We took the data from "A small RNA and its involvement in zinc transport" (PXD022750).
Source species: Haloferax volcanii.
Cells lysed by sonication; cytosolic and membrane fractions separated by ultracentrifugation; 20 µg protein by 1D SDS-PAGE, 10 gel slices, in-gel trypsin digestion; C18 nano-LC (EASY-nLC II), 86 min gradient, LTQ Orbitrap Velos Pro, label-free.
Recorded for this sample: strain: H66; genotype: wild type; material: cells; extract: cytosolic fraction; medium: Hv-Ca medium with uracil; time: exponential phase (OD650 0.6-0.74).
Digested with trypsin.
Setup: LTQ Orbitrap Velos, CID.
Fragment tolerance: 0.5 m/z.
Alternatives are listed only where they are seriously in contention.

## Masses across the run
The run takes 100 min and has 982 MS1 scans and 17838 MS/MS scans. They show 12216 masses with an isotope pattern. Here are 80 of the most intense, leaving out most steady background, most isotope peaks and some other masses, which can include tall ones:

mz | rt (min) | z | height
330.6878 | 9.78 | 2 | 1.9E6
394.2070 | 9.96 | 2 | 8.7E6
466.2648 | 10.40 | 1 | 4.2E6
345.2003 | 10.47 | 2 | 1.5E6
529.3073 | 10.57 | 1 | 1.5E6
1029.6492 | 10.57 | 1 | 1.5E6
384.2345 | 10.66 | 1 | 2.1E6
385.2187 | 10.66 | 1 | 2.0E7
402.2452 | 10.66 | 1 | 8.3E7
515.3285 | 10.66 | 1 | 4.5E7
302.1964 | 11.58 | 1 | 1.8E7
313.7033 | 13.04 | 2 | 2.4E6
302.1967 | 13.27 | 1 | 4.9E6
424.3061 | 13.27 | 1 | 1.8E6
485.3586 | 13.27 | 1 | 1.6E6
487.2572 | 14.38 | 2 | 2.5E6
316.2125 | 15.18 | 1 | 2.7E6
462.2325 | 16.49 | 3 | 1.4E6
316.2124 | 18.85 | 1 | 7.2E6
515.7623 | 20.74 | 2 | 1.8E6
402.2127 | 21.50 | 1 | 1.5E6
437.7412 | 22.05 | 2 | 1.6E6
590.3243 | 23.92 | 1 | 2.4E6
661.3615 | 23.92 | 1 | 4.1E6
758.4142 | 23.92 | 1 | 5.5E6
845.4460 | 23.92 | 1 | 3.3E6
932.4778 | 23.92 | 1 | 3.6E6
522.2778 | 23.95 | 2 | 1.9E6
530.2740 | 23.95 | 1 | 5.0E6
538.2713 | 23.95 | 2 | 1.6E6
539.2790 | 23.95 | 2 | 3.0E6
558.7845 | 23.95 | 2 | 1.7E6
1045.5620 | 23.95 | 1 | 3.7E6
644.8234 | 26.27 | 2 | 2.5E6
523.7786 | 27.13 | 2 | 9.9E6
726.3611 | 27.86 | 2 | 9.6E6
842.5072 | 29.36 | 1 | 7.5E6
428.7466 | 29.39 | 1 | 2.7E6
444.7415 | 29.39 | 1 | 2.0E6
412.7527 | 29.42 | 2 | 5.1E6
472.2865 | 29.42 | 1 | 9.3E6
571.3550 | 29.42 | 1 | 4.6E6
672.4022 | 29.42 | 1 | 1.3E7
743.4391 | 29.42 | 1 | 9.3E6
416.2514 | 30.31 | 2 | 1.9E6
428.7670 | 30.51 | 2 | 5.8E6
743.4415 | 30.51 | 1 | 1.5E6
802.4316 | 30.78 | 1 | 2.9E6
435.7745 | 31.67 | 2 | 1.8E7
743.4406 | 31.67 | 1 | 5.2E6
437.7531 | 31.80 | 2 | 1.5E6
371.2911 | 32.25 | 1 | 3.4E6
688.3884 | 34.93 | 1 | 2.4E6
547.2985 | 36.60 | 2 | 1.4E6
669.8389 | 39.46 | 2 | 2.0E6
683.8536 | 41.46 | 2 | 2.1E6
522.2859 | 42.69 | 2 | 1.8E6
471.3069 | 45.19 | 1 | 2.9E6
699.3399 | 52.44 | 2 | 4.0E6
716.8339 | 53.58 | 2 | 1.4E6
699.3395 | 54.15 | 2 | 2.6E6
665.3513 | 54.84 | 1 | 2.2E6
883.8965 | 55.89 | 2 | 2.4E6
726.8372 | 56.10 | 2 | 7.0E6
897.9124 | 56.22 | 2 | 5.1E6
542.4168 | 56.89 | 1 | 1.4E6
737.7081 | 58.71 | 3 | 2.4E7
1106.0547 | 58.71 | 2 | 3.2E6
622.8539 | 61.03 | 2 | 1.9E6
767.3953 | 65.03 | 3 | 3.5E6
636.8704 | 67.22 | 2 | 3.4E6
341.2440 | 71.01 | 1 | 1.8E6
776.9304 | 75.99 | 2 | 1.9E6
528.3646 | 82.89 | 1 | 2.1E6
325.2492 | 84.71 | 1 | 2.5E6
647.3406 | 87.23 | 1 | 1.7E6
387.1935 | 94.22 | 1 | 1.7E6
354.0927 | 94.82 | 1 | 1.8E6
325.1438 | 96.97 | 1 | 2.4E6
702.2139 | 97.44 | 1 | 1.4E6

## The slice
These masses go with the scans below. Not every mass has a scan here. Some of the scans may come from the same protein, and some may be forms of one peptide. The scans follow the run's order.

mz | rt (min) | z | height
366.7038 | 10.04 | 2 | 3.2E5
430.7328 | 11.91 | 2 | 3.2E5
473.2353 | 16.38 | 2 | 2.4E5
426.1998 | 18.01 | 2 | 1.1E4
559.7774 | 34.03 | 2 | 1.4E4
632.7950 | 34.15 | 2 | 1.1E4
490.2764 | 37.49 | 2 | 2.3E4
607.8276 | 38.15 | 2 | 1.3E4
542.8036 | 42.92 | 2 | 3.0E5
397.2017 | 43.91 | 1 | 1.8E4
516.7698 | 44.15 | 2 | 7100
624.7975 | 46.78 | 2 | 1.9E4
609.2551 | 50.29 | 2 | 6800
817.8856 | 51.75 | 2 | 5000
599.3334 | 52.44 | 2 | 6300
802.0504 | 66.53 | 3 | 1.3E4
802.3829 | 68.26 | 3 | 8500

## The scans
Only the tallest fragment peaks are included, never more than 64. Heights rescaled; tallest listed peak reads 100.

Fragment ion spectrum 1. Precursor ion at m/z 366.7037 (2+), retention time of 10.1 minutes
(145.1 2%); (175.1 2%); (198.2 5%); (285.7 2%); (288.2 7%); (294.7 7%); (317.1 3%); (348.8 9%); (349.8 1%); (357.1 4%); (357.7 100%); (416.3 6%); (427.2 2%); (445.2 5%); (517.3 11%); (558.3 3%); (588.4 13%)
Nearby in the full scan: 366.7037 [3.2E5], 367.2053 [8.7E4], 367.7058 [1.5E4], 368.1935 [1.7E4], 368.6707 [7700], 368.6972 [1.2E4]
Match: GSATQIR
Reliability: 0.99
Not ruled out: none
Protein: DUF2110 family protein (FQA18_16215, A0A558G791)
Marked peaks:
- b(2), 145.1
- y(1), 175.1
- b(3)-H2O, 198.2
- y(2), 288.2
- y(5)(2+), 294.7
- b(4), 317.1
- precursor-H2O(2+), 357.7
- y(3), 416.3
- b(5)-H2O, 427.2
- b(5), 445.2
- y(4), 517.3
- b(6), 558.3
- y(5), 588.4

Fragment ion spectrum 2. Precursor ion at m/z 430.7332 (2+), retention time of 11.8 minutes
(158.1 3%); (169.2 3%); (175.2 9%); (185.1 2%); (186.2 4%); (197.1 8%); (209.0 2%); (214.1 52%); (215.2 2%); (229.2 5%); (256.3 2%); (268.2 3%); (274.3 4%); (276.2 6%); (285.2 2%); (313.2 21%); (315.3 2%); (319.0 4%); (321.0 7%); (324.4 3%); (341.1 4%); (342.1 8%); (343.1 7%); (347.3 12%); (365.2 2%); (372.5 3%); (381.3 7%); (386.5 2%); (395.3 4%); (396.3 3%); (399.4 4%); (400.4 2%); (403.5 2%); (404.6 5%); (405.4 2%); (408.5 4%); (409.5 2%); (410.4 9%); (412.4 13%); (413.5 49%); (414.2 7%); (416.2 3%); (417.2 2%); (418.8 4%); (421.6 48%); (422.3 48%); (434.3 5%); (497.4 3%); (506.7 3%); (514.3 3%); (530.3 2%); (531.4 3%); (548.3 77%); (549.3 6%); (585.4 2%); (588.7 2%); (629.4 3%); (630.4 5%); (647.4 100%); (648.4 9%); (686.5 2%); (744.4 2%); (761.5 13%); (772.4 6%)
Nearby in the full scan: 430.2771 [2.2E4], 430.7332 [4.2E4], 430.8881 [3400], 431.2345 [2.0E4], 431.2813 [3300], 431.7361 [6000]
Match: VNVNSATR
Reliability: 0.99
Not ruled out: none
Protein: DUF2110 family protein (FQA18_16215, A0A558G791)
Marked peaks:
- y(1)-NH3, 158.1
- y(1), 175.2
- a(2), 186.2
- b(2)-NH3, 197.1
- b(2), 214.1
- y(2), 276.2
- a(3), 285.2
- b(3), 313.2
- y(3), 347.3
- y(7)(2+), 381.3
- b(4)-NH3, 410.4
- y(4)-H2O, 416.2
- precursor-H2O(2+), 421.6
- y(4), 434.3
- b(5)-NH3, 497.4
- b(5), 514.3
- y(5)-H2O, 530.3
- y(5)-NH3, 531.4
- y(5), 548.3
- y(5) iso1, 549.3
- y(6)-H2O, 629.4
- y(6)-NH3, 630.4
- y(6), 647.4
- y(6) iso1, 648.4
- y(7)-NH3, 744.4
- y(7), 761.5

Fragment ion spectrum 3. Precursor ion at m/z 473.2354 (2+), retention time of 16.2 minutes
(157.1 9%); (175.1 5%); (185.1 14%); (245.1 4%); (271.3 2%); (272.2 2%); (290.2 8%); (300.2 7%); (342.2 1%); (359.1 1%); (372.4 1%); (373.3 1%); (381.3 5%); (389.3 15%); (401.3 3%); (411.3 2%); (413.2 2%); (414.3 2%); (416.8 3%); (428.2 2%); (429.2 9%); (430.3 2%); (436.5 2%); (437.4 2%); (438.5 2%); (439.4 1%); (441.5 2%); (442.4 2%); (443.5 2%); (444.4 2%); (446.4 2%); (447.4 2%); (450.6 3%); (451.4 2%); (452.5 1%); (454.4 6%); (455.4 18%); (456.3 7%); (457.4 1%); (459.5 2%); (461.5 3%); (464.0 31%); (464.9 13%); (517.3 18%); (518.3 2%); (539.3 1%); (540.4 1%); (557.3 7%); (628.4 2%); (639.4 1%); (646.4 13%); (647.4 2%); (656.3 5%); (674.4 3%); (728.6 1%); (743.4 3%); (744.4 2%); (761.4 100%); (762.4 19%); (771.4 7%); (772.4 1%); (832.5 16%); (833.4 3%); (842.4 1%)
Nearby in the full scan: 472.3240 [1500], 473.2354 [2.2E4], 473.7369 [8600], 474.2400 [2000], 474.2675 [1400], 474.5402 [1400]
Match: LADEQVDR
Reliability: 0.99
Not ruled out: none
Protein: DUF2110 family protein (FQA18_16215, A0A558G791)
Marked peaks:
- a(2) or y(1)-H2O, 157.1
- y(1), 175.1
- b(2), 185.1
- y(2), 290.2
- b(3), 300.2
- y(6)(2+), 381.3
- y(3), 389.3
- a(4), 401.3
- y(7)(2+), 416.8
- b(4), 429.2
- b(4) iso1, 430.3
- precursor-H2O(2+), 464.0
- y(4), 517.3
- y(4) iso1, 518.3
- b(5), 557.3
- y(5), 646.4
- y(5) iso1, 647.4
- b(6), 656.3
- y(6), 761.4
- y(6) iso1, 762.4
- b(7), 771.4
- b(7) iso1, 772.4
- y(7), 832.5
- y(7) iso1, 833.4

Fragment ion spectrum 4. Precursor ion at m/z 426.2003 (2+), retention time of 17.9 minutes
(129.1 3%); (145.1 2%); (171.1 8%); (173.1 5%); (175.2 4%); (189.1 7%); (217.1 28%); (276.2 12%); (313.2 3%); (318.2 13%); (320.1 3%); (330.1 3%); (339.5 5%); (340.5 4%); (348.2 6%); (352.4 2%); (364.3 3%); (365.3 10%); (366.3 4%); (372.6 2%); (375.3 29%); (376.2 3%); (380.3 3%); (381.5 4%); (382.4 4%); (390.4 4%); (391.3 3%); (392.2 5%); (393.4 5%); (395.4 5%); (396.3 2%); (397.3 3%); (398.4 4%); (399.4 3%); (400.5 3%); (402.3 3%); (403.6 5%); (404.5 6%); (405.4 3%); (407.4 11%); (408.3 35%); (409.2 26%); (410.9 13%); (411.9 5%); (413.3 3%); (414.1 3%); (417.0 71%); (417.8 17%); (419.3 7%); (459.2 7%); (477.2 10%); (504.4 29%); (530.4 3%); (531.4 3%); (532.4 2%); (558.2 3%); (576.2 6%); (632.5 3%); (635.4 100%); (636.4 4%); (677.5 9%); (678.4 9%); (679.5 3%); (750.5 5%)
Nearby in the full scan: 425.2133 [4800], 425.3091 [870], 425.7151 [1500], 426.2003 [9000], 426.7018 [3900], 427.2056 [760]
Match: TDMEVTR
Reliability: 0.99
Not ruled out: none
Protein: Large ribosomal subunit protein eL39 (rpl39e, A0A558GAE9)
Marked peaks:
- y(1), 175.2
- a(2), 189.1
- b(2), 217.1
- y(2), 276.2
- y(5)(2+), 318.2
- a(3), 320.1
- b(3)-H2O, 330.1
- b(3), 348.2
- y(3), 375.3
- y(3) iso1, 376.2
- precursor-H2O(2+), 417.0
- b(4)-H2O, 459.2
- b(4), 477.2
- y(4), 504.4
- b(5)-H2O, 558.2
- b(5), 576.2
- y(5), 635.4
- y(5) iso1, 636.4
- y(6), 750.5

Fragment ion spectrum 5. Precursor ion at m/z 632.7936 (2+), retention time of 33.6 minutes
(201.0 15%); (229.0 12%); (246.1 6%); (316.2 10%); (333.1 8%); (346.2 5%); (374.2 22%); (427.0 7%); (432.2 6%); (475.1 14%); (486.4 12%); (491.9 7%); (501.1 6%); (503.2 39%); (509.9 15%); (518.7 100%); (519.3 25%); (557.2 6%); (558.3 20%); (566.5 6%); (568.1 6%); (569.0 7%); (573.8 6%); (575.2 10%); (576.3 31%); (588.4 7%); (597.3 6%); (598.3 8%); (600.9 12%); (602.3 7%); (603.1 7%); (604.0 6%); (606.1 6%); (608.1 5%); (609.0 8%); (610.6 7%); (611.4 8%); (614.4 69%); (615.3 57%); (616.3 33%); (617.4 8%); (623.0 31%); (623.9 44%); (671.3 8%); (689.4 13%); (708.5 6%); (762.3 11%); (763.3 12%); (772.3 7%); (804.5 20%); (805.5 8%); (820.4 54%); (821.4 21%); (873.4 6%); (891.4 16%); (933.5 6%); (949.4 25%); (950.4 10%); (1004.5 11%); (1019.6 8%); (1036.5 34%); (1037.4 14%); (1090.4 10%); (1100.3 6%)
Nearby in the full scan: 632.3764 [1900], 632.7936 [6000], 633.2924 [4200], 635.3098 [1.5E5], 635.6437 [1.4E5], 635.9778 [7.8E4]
Match: DISEGM[+15.9949]LEQAR
Reliability: 0.99
Not ruled out: none
Protein: Methyltransferase domain-containing protein (FQA18_15395, A0A558G7Q5)
Marked peaks:
- a(2), 201.0
- b(2), 229.0
- y(2), 246.1
- b(3), 316.2
- y(3), 374.2
- b(4)-H2O, 427.0
- y(8)(2+), 475.1
- y(4), 503.2
- y(9)-H2O(2+), 509.9
- y(9)(2+), 518.7
- y(10)(2+), 575.2
- y(5)-H2O, 598.3
- y(5), 616.3
- y(5) iso1, 617.4
- precursor-H2O(2+), 623.9
- b(7), 762.3
- y(6), 763.3
- y(7), 820.4
- y(7) iso1, 821.4
- b(8)-H2O, 873.4
- b(8), 891.4
- y(8), 949.4
- y(8) iso1, 950.4
- y(9), 1036.5
- y(9) iso1, 1037.4
- b(10), 1090.4

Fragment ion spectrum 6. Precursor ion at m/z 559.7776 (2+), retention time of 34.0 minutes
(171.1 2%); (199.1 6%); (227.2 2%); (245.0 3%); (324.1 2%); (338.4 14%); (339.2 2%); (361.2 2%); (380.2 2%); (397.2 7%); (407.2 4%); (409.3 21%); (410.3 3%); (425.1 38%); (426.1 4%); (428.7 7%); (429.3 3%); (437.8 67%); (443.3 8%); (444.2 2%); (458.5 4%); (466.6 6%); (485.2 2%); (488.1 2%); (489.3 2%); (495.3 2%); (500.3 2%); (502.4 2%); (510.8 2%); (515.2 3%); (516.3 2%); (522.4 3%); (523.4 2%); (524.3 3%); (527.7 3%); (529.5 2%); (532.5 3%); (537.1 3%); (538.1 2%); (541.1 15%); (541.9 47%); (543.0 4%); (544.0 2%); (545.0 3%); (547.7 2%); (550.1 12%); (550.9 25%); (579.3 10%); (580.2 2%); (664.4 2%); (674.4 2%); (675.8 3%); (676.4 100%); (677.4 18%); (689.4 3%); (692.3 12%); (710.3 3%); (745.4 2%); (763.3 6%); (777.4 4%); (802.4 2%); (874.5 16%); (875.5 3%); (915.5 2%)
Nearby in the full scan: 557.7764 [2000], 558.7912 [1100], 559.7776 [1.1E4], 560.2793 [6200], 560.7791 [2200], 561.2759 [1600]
Match: EDPTPGLAYR
Reliability: 0.99
Not ruled out: none
Protein: Class I SAM-dependent methyltransferase (JK351_19715, A0A8T5CWD3)
Marked peaks:
- b(2), 245.0
- b(3)-H2O, 324.1
- y(3), 409.3
- y(3) iso1, 410.3
- b(4)-H2O, 425.1
- y(8)(2+), 437.8
- b(4), 443.3
- b(4) iso1, 444.2
- y(9)(2+), 495.3
- y(4), 522.4
- precursor-H2O(2+), 550.9
- y(5) or b(6)-H2O, 579.3
- y(6), 676.4
- y(6) iso1, 677.4
- b(7)-H2O, 692.3
- b(7), 710.3
- b(8)-H2O, 763.3
- y(7), 777.4
- y(8), 874.5
- y(8) iso1, 875.5

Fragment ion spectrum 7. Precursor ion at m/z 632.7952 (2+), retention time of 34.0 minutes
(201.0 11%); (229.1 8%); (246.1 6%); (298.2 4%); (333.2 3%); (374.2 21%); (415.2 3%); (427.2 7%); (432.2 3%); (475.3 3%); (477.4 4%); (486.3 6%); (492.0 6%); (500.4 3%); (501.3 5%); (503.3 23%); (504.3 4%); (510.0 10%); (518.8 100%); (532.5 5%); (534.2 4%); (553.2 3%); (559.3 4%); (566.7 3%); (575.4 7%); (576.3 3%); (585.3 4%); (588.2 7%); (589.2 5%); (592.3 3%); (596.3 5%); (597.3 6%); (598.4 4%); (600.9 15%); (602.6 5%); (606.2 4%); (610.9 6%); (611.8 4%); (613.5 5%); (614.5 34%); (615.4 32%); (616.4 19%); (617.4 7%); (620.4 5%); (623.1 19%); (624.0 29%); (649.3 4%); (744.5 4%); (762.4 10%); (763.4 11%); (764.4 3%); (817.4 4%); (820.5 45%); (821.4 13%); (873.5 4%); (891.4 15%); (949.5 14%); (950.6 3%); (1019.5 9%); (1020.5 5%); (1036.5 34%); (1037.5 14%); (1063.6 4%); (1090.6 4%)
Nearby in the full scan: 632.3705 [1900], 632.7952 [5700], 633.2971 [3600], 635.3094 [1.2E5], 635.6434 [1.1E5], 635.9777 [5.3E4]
The same precursor as scan 5 and at about the same time. Recurring here: scan 5's y(5), y(6), y(7), y(8), y(8)(2+), y(9), y(9)(2+) and y(10)(2+).
Match: DISEGM[+15.9949]LEQAR
Reliability: 0.99
Not ruled out: none
Protein: Methyltransferase domain-containing protein (FQA18_15395, A0A558G7Q5)
Marked peaks:
- a(2), 201.0
- y(2), 246.1
- b(3)-H2O, 298.2
- y(3), 374.2
- b(4)-H2O, 427.2
- y(8)(2+), 475.3
- y(4)-NH3, 486.3
- y(4), 503.3
- y(4) iso1, 504.3
- y(9)(2+), 518.8
- y(10)(2+), 575.4
- y(5), 616.4
- y(5) iso1, 617.4
- precursor-H2O(2+), 624.0
- b(6), 649.3
- b(7), 762.4
- y(6), 763.4
- y(6) iso1, 764.4
- y(7), 820.5
- y(7) iso1, 821.4
- b(8)-H2O, 873.5
- b(8), 891.4
- y(8), 949.5
- y(8) iso1, 950.6
- b(9), 1019.5
- b(9) iso1, 1020.5
- y(9), 1036.5
- y(9) iso1, 1037.5
- b(10), 1090.6

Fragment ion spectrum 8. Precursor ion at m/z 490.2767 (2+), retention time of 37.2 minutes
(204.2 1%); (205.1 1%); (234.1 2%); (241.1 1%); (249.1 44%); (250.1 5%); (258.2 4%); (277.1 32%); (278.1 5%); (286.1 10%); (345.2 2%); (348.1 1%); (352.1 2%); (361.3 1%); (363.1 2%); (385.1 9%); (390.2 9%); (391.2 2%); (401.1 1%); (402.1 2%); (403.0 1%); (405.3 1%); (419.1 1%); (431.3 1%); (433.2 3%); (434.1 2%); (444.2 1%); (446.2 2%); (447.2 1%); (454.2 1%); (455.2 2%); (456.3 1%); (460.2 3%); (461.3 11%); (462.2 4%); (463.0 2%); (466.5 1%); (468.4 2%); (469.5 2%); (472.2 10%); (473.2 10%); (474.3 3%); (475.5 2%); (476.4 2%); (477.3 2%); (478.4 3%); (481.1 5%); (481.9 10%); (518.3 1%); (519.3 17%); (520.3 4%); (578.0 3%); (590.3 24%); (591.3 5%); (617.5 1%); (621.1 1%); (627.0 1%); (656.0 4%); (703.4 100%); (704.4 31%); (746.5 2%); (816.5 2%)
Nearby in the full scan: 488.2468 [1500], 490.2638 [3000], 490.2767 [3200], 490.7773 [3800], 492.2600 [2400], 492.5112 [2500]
Match: not identified

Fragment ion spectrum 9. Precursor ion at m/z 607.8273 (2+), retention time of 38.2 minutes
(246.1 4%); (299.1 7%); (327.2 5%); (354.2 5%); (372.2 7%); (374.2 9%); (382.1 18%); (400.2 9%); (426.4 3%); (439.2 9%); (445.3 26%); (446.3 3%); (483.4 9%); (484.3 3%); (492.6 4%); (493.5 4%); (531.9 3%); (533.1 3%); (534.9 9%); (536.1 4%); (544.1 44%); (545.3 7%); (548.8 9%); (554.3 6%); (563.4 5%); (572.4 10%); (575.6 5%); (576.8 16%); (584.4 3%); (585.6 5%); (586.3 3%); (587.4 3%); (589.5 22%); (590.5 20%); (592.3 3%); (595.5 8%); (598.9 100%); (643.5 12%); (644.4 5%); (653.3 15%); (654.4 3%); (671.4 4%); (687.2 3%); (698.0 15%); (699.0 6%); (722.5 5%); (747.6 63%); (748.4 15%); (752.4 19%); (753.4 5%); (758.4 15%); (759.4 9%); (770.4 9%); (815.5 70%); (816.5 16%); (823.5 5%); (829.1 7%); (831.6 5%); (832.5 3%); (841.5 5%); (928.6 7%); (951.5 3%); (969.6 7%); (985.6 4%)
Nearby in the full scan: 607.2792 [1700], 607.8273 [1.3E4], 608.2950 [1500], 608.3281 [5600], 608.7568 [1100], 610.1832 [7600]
Match: AGTGLGDVVAQAR
Reliability: 0.99
Not ruled out: none
Protein: Pantoate kinase (JK351_11450, A0A8T5CZQ0)
Marked peaks:
- y(2), 246.1
- a(5), 372.2
- y(3), 374.2
- b(5)-H2O, 382.1
- b(5), 400.2
- b(6)-H2O, 439.2
- y(4), 445.3
- y(4) iso1, 446.3
- y(11)-H2O(2+), 534.9
- y(11)(2+), 544.1
- b(7)-H2O, 554.3
- y(12)(2+) or b(7), 572.4
- precursor-H2O(2+), 598.9
- y(6), 643.5
- y(6) iso1, 644.4
- b(8)-H2O, 653.3
- b(8)-H2O iso1, 654.4
- b(8), 671.4
- b(9)-H2O, 752.4
- b(9)-H2O iso1, 753.4
- y(7), 758.4
- y(7) iso1, 759.4
- b(9), 770.4
- y(8), 815.5
- y(8) iso1, 816.5
- b(10)-H2O, 823.5
- b(10), 841.5
- y(9), 928.6
- b(11)-H2O, 951.5
- b(11), 969.6
- y(10), 985.6

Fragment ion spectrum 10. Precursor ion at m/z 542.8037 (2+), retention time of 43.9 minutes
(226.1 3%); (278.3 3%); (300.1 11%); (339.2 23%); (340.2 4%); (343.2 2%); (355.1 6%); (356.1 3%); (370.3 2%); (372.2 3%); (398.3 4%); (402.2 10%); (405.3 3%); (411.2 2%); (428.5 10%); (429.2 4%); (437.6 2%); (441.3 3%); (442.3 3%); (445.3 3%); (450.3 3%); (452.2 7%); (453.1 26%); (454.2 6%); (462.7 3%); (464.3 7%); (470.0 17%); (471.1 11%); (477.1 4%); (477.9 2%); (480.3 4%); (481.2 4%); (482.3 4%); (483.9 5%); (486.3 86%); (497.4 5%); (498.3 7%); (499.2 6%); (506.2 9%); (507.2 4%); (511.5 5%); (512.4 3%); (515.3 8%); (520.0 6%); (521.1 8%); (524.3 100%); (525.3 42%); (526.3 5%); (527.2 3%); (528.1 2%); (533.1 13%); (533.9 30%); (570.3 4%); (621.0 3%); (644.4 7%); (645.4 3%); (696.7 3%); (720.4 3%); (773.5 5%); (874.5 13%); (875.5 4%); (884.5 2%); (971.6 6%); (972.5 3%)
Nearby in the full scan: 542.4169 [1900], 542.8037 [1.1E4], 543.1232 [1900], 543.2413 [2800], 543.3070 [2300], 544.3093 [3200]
Match: IPTEELGLGR
Reliability: 0.99
Not ruled out: none
Protein: DUF2110 family protein (FQA18_16215, A0A558G791)
Marked peaks:
- y(4), 402.2
- b(4), 441.3
- y(9)(2+), 486.3
- y(5)-H2O, 497.4
- y(5)-NH3, 498.3
- y(5), 515.3
- precursor-H2O(2+), 533.9
- b(5), 570.3
- y(6), 644.4
- y(6) iso1, 645.4
- y(7), 773.5
- y(8), 874.5
- y(8) iso1, 875.5

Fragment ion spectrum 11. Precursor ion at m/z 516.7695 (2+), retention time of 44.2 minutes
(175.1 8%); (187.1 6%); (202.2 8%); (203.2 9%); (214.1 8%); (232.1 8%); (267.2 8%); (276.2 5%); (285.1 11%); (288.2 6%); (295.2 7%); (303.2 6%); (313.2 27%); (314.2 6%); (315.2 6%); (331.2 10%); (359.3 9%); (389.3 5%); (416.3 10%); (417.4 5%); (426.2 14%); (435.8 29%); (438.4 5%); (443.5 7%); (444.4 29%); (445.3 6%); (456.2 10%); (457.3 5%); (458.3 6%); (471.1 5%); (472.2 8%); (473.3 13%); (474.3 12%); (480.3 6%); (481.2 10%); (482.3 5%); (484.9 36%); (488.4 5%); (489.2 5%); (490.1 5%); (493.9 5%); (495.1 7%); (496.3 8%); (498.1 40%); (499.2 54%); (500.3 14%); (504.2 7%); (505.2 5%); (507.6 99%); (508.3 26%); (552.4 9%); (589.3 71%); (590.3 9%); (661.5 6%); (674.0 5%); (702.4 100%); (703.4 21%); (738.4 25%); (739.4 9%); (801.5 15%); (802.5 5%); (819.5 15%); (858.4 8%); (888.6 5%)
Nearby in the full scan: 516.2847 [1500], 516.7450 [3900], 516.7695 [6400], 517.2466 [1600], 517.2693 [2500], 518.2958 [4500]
Match: SGSVLDDALR
Reliability: 0.99
Not ruled out: none
Protein: Type-4 uracil-DNA glycosylase (FQA18_06460, A0A558GCG5)
Marked peaks:
- y(1), 175.1
- b(3)-H2O, 214.1
- b(3), 232.1
- y(2), 288.2
- y(5)(2+), 295.2
- a(4), 303.2
- b(4)-H2O, 313.2
- b(4), 331.2
- y(3), 359.3
- a(5), 416.3
- b(5)-H2O, 426.2
- y(4)-H2O, 456.2
- y(9)(2+), 473.3
- y(4), 474.3
- precursor-H2O(2+), 507.6
- y(5), 589.3
- y(5) iso1, 590.3
- y(6), 702.4
- y(6) iso1, 703.4
- y(7), 801.5
- y(7) iso1, 802.5
- b(9), 858.4
- y(8), 888.6

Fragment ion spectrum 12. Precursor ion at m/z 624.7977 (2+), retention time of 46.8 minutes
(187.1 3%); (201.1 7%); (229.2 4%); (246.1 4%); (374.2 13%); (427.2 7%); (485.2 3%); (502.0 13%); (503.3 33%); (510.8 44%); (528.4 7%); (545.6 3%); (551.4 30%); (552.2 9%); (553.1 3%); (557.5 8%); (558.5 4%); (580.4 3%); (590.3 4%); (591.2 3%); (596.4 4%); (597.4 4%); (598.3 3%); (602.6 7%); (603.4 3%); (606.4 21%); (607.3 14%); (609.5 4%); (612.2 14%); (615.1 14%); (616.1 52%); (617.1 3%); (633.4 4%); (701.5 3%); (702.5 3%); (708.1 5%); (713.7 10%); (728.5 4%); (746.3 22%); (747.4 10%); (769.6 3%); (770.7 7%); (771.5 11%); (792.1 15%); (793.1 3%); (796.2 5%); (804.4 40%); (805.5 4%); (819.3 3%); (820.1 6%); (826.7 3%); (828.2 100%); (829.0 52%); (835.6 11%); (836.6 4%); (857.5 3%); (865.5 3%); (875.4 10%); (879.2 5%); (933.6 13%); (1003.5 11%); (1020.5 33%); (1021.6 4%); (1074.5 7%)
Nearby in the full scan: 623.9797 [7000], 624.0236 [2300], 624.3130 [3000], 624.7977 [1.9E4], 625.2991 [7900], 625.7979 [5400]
Against scan 5, the neutral mass is about 15.99 Da lighter. Recurring here: that scan's y(2) and y(4). Moved by the same mass: that scan's b(7) to 746.3, b(8) to 875.4, b(10) to 1074.5, y(6) to 747.4, y(7) to 804.4.
Match: DISEGMLEQAR
Reliability: 0.99
Not ruled out: none
Protein: Methyltransferase domain-containing protein (FQA18_15395, A0A558G7Q5)
Marked peaks:
- a(2), 201.1
- y(2), 246.1
- y(3) or y(6)(2+), 374.2
- b(4)-H2O, 427.2
- y(9)-H2O(2+), 502.0
- y(4), 503.3
- y(9)(2+), 510.8
- b(6), 633.4
- b(7)-H2O, 728.5
- b(7), 746.3
- y(6), 747.4
- y(7), 804.4
- y(7) iso1, 805.5
- b(8)-H2O, 857.5
- b(8), 875.4
- y(8), 933.6
- b(9), 1003.5
- y(9), 1020.5
- y(9) iso1, 1021.6
- b(10), 1074.5

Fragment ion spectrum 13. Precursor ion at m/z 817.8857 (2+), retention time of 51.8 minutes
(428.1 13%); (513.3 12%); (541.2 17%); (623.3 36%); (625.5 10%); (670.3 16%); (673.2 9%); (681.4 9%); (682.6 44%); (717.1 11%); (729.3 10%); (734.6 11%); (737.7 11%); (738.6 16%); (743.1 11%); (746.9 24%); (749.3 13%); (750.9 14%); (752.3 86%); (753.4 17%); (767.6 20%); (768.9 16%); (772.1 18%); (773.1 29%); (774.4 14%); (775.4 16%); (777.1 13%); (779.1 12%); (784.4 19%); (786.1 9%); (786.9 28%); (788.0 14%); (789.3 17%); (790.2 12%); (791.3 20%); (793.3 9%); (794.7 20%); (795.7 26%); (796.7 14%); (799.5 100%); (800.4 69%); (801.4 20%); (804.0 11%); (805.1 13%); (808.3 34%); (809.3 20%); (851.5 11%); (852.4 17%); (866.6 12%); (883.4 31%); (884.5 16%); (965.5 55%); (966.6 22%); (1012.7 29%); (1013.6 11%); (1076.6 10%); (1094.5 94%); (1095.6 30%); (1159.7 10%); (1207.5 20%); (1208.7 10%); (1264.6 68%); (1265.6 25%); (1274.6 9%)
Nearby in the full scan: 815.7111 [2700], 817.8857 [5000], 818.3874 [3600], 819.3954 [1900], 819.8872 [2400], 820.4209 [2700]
Match: AAEVGIENVEFDEGR
Reliability: 0.99
Not ruled out: none
Protein: Methyltransferase domain-containing protein (FQA18_15395, A0A558G7Q5)
Marked peaks:
- b(5), 428.1
- a(6), 513.3
- b(6), 541.2
- y(5), 623.3
- b(7), 670.3
- y(12)(2+), 682.6
- y(13)(2+), 746.9
- y(6), 752.3
- y(6) iso1, 753.4
- b(8), 784.4
- y(7), 851.5
- b(9), 883.4
- b(9) iso1, 884.5
- y(8), 965.5
- y(8) iso1, 966.6
- y(9), 1094.5
- y(9) iso1, 1095.6
- b(11), 1159.7
- y(10), 1207.5
- y(10) iso1, 1208.7
- y(11), 1264.6
- y(11) iso1, 1265.6
- b(12), 1274.6

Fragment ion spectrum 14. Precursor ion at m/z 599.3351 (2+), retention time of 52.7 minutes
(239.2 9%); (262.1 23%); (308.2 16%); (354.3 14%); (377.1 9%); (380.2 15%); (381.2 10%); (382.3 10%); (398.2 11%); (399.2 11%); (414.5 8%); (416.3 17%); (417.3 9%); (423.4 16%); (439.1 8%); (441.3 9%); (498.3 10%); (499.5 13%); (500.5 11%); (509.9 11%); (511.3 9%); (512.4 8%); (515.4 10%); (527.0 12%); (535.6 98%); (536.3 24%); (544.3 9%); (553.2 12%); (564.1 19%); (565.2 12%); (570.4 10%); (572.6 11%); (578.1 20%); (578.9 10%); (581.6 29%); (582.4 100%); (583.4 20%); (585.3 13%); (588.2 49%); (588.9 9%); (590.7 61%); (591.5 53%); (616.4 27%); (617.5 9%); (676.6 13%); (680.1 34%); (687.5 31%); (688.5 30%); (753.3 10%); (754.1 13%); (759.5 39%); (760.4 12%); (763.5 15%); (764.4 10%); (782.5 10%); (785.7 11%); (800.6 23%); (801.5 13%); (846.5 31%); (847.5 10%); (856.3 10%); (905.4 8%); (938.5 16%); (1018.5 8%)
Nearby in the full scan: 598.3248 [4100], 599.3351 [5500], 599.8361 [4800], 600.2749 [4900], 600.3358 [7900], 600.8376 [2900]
Match: AGPGDLATVLQR
Reliability: 0.99
Not ruled out: none
Protein: Response regulator (G3A49_14745, A0A6C0UUR6)
Marked peaks:
- b(5)-H2O, 380.2
- b(5), 398.2
- y(3)-NH3, 399.2
- y(3), 416.3
- b(6), 511.3
- y(4), 515.4
- y(10)(2+), 535.6
- b(7), 582.4
- b(7) iso1, 583.4
- precursor-H2O(2+), 590.7
- y(5), 616.4
- y(5) iso1, 617.5
- y(6), 687.5
- b(9), 782.5
- y(7), 800.6
- y(7) iso1, 801.5

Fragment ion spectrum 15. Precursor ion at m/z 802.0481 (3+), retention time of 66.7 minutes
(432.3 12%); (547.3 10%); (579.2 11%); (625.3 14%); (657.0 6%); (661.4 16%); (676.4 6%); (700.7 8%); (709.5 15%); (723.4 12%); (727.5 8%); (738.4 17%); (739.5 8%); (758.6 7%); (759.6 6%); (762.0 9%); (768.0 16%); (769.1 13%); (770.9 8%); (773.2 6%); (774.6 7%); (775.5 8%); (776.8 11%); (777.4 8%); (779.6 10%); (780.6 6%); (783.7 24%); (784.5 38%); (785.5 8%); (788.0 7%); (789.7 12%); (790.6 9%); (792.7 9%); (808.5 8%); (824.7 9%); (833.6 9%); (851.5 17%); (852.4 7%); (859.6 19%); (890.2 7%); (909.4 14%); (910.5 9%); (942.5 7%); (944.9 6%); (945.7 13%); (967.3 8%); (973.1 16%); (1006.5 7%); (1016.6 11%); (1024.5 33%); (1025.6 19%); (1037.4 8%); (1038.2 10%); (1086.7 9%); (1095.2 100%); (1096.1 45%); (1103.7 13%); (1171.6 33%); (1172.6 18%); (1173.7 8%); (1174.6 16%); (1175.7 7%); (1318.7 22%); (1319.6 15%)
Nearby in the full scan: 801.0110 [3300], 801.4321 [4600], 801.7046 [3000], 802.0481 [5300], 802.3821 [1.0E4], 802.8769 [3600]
Match: TIDENLDELHEGSVIIYDGDR as its M+1 isotope
Reliability: 0.85
Not ruled out: none
Protein: 2-oxoglutarate synthase subunit KorA (FQA18_15010, A0A558G7X2)
Marked peaks:
- y(5), 625.3
- b(13)(2+), 727.5
- y(6), 738.4
- y(6) iso1, 739.5
- b(14)(2+), 776.8
- b(7)-NH3, 784.5
- b(7)-NH3 iso1, 785.5
- b(15)(2+), 833.6
- y(7), 851.5
- y(7) iso1, 852.4
- y(15)(2+), 859.6
- b(16)(2+), 890.2
- y(17)(2+), 973.1
- y(19)(2+), 1095.2

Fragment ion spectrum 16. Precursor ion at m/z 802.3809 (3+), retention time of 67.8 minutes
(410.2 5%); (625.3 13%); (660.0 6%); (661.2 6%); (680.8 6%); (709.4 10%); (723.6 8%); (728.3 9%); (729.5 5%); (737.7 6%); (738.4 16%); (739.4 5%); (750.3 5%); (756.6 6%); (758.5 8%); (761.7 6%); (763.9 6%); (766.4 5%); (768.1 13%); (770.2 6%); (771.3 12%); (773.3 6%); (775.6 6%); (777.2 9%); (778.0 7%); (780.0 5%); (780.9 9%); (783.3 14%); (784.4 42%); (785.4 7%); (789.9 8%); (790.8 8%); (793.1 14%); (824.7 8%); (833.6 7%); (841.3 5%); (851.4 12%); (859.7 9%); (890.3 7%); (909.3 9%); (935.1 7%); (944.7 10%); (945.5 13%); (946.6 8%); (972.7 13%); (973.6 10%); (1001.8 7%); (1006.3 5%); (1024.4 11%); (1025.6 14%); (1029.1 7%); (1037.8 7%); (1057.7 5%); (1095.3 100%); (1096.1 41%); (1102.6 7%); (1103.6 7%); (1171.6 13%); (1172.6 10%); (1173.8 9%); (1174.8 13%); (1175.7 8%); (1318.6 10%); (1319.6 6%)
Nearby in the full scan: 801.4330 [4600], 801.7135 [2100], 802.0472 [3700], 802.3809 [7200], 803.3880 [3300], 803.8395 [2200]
Match: TIDENLDELHEGSVIIYDGDR as its M+2 isotope
Reliability: 0.85
Not ruled out: TIDEN[+0.9840]LDELHEGSVIIYDGDR as its M+1 isotope - 0.10
A deamidated peptide is hard to tell from a heavier isotope of the unmodified one.
Protein: 2-oxoglutarate synthase subunit KorA (FQA18_15010, A0A558G7X2)
Marked peaks for the leading candidate:
- y(5), 625.3
- y(13)(2+), 737.7
- y(6), 738.4
- y(6) iso1, 739.4
- b(14)-H2O(2+) or y(20)(3+), 768.1
- b(14)(2+), 777.2
- b(7)-H2O, 783.3
- b(7)-NH3, 784.4
- b(7)-NH3 iso1, 785.4
- y(14)-H2O(2+), 793.1
- b(15)-H2O(2+), 824.7
- y(7), 851.4
- y(15)(2+), 859.7
- b(9)-H2O, 1025.6
- b(19)(2+), 1057.7
- y(19)(2+), 1095.3

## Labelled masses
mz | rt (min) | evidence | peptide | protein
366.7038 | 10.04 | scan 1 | GSATQIR | DUF2110 family protein (A0A558G791)
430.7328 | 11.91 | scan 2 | VNVNSATR | DUF2110 family protein (A0A558G791)
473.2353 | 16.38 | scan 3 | LADEQVDR | DUF2110 family protein (A0A558G791)
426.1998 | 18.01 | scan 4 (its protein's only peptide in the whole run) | TDMEVTR | rpl39e (rests on one peptide)
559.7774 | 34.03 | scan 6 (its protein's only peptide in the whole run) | EDPTPGLAYR | Class I SAM-dependent methyltransferase (A0A8T5CWD3) (rests on one peptide)
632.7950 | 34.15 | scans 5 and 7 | DISEGM[+15.9949]LEQAR | Methyltransferase domain-containing protein (A0A558G7Q5)
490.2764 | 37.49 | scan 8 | unknown | -
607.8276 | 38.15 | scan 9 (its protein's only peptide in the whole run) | AGTGLGDVVAQAR | Pantoate kinase (A0A8T5CZQ0) (rests on one peptide)
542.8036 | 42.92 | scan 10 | IPTEELGLGR | DUF2110 family protein (A0A558G791)
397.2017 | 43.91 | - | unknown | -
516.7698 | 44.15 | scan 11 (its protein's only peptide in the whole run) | SGSVLDDALR | Type-4 uracil-DNA glycosylase (A0A558GCG5) (rests on one peptide)
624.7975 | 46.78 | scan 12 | DISEGMLEQAR | Methyltransferase domain-containing protein (A0A558G7Q5)
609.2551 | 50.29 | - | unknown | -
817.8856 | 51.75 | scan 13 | AAEVGIENVEFDEGR | Methyltransferase domain-containing protein (A0A558G7Q5)
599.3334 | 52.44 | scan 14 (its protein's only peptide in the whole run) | AGPGDLATVLQR | Response regulator (A0A6C0UUR6) (rests on one peptide)
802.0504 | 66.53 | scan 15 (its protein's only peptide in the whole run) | TIDENLDELHEGSVIIYDGDR as its M+1 isotope | 2-oxoglutarate synthase subunit KorA (A0A558G7X2) (rests on one peptide)
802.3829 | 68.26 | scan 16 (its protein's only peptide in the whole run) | TIDENLDELHEGSVIIYDGDR as its M+2 isotope | 2-oxoglutarate synthase subunit KorA (A0A558G7X2) (rests on one peptide)

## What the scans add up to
- Scans 1, 2, 3 and 10: 4 peptides of DUF2110 family protein (FQA18_16215, A0A558G791). These scans cover residues 102-118, 142-149 and 160-167 of its 225 residues.
- Scans 5, 7, 12 and 13: 2 peptides of Methyltransferase domain-containing protein (FQA18_15395, A0A558G7Q5). These scans cover residues 72-82 and 85-99 of its 208 residues.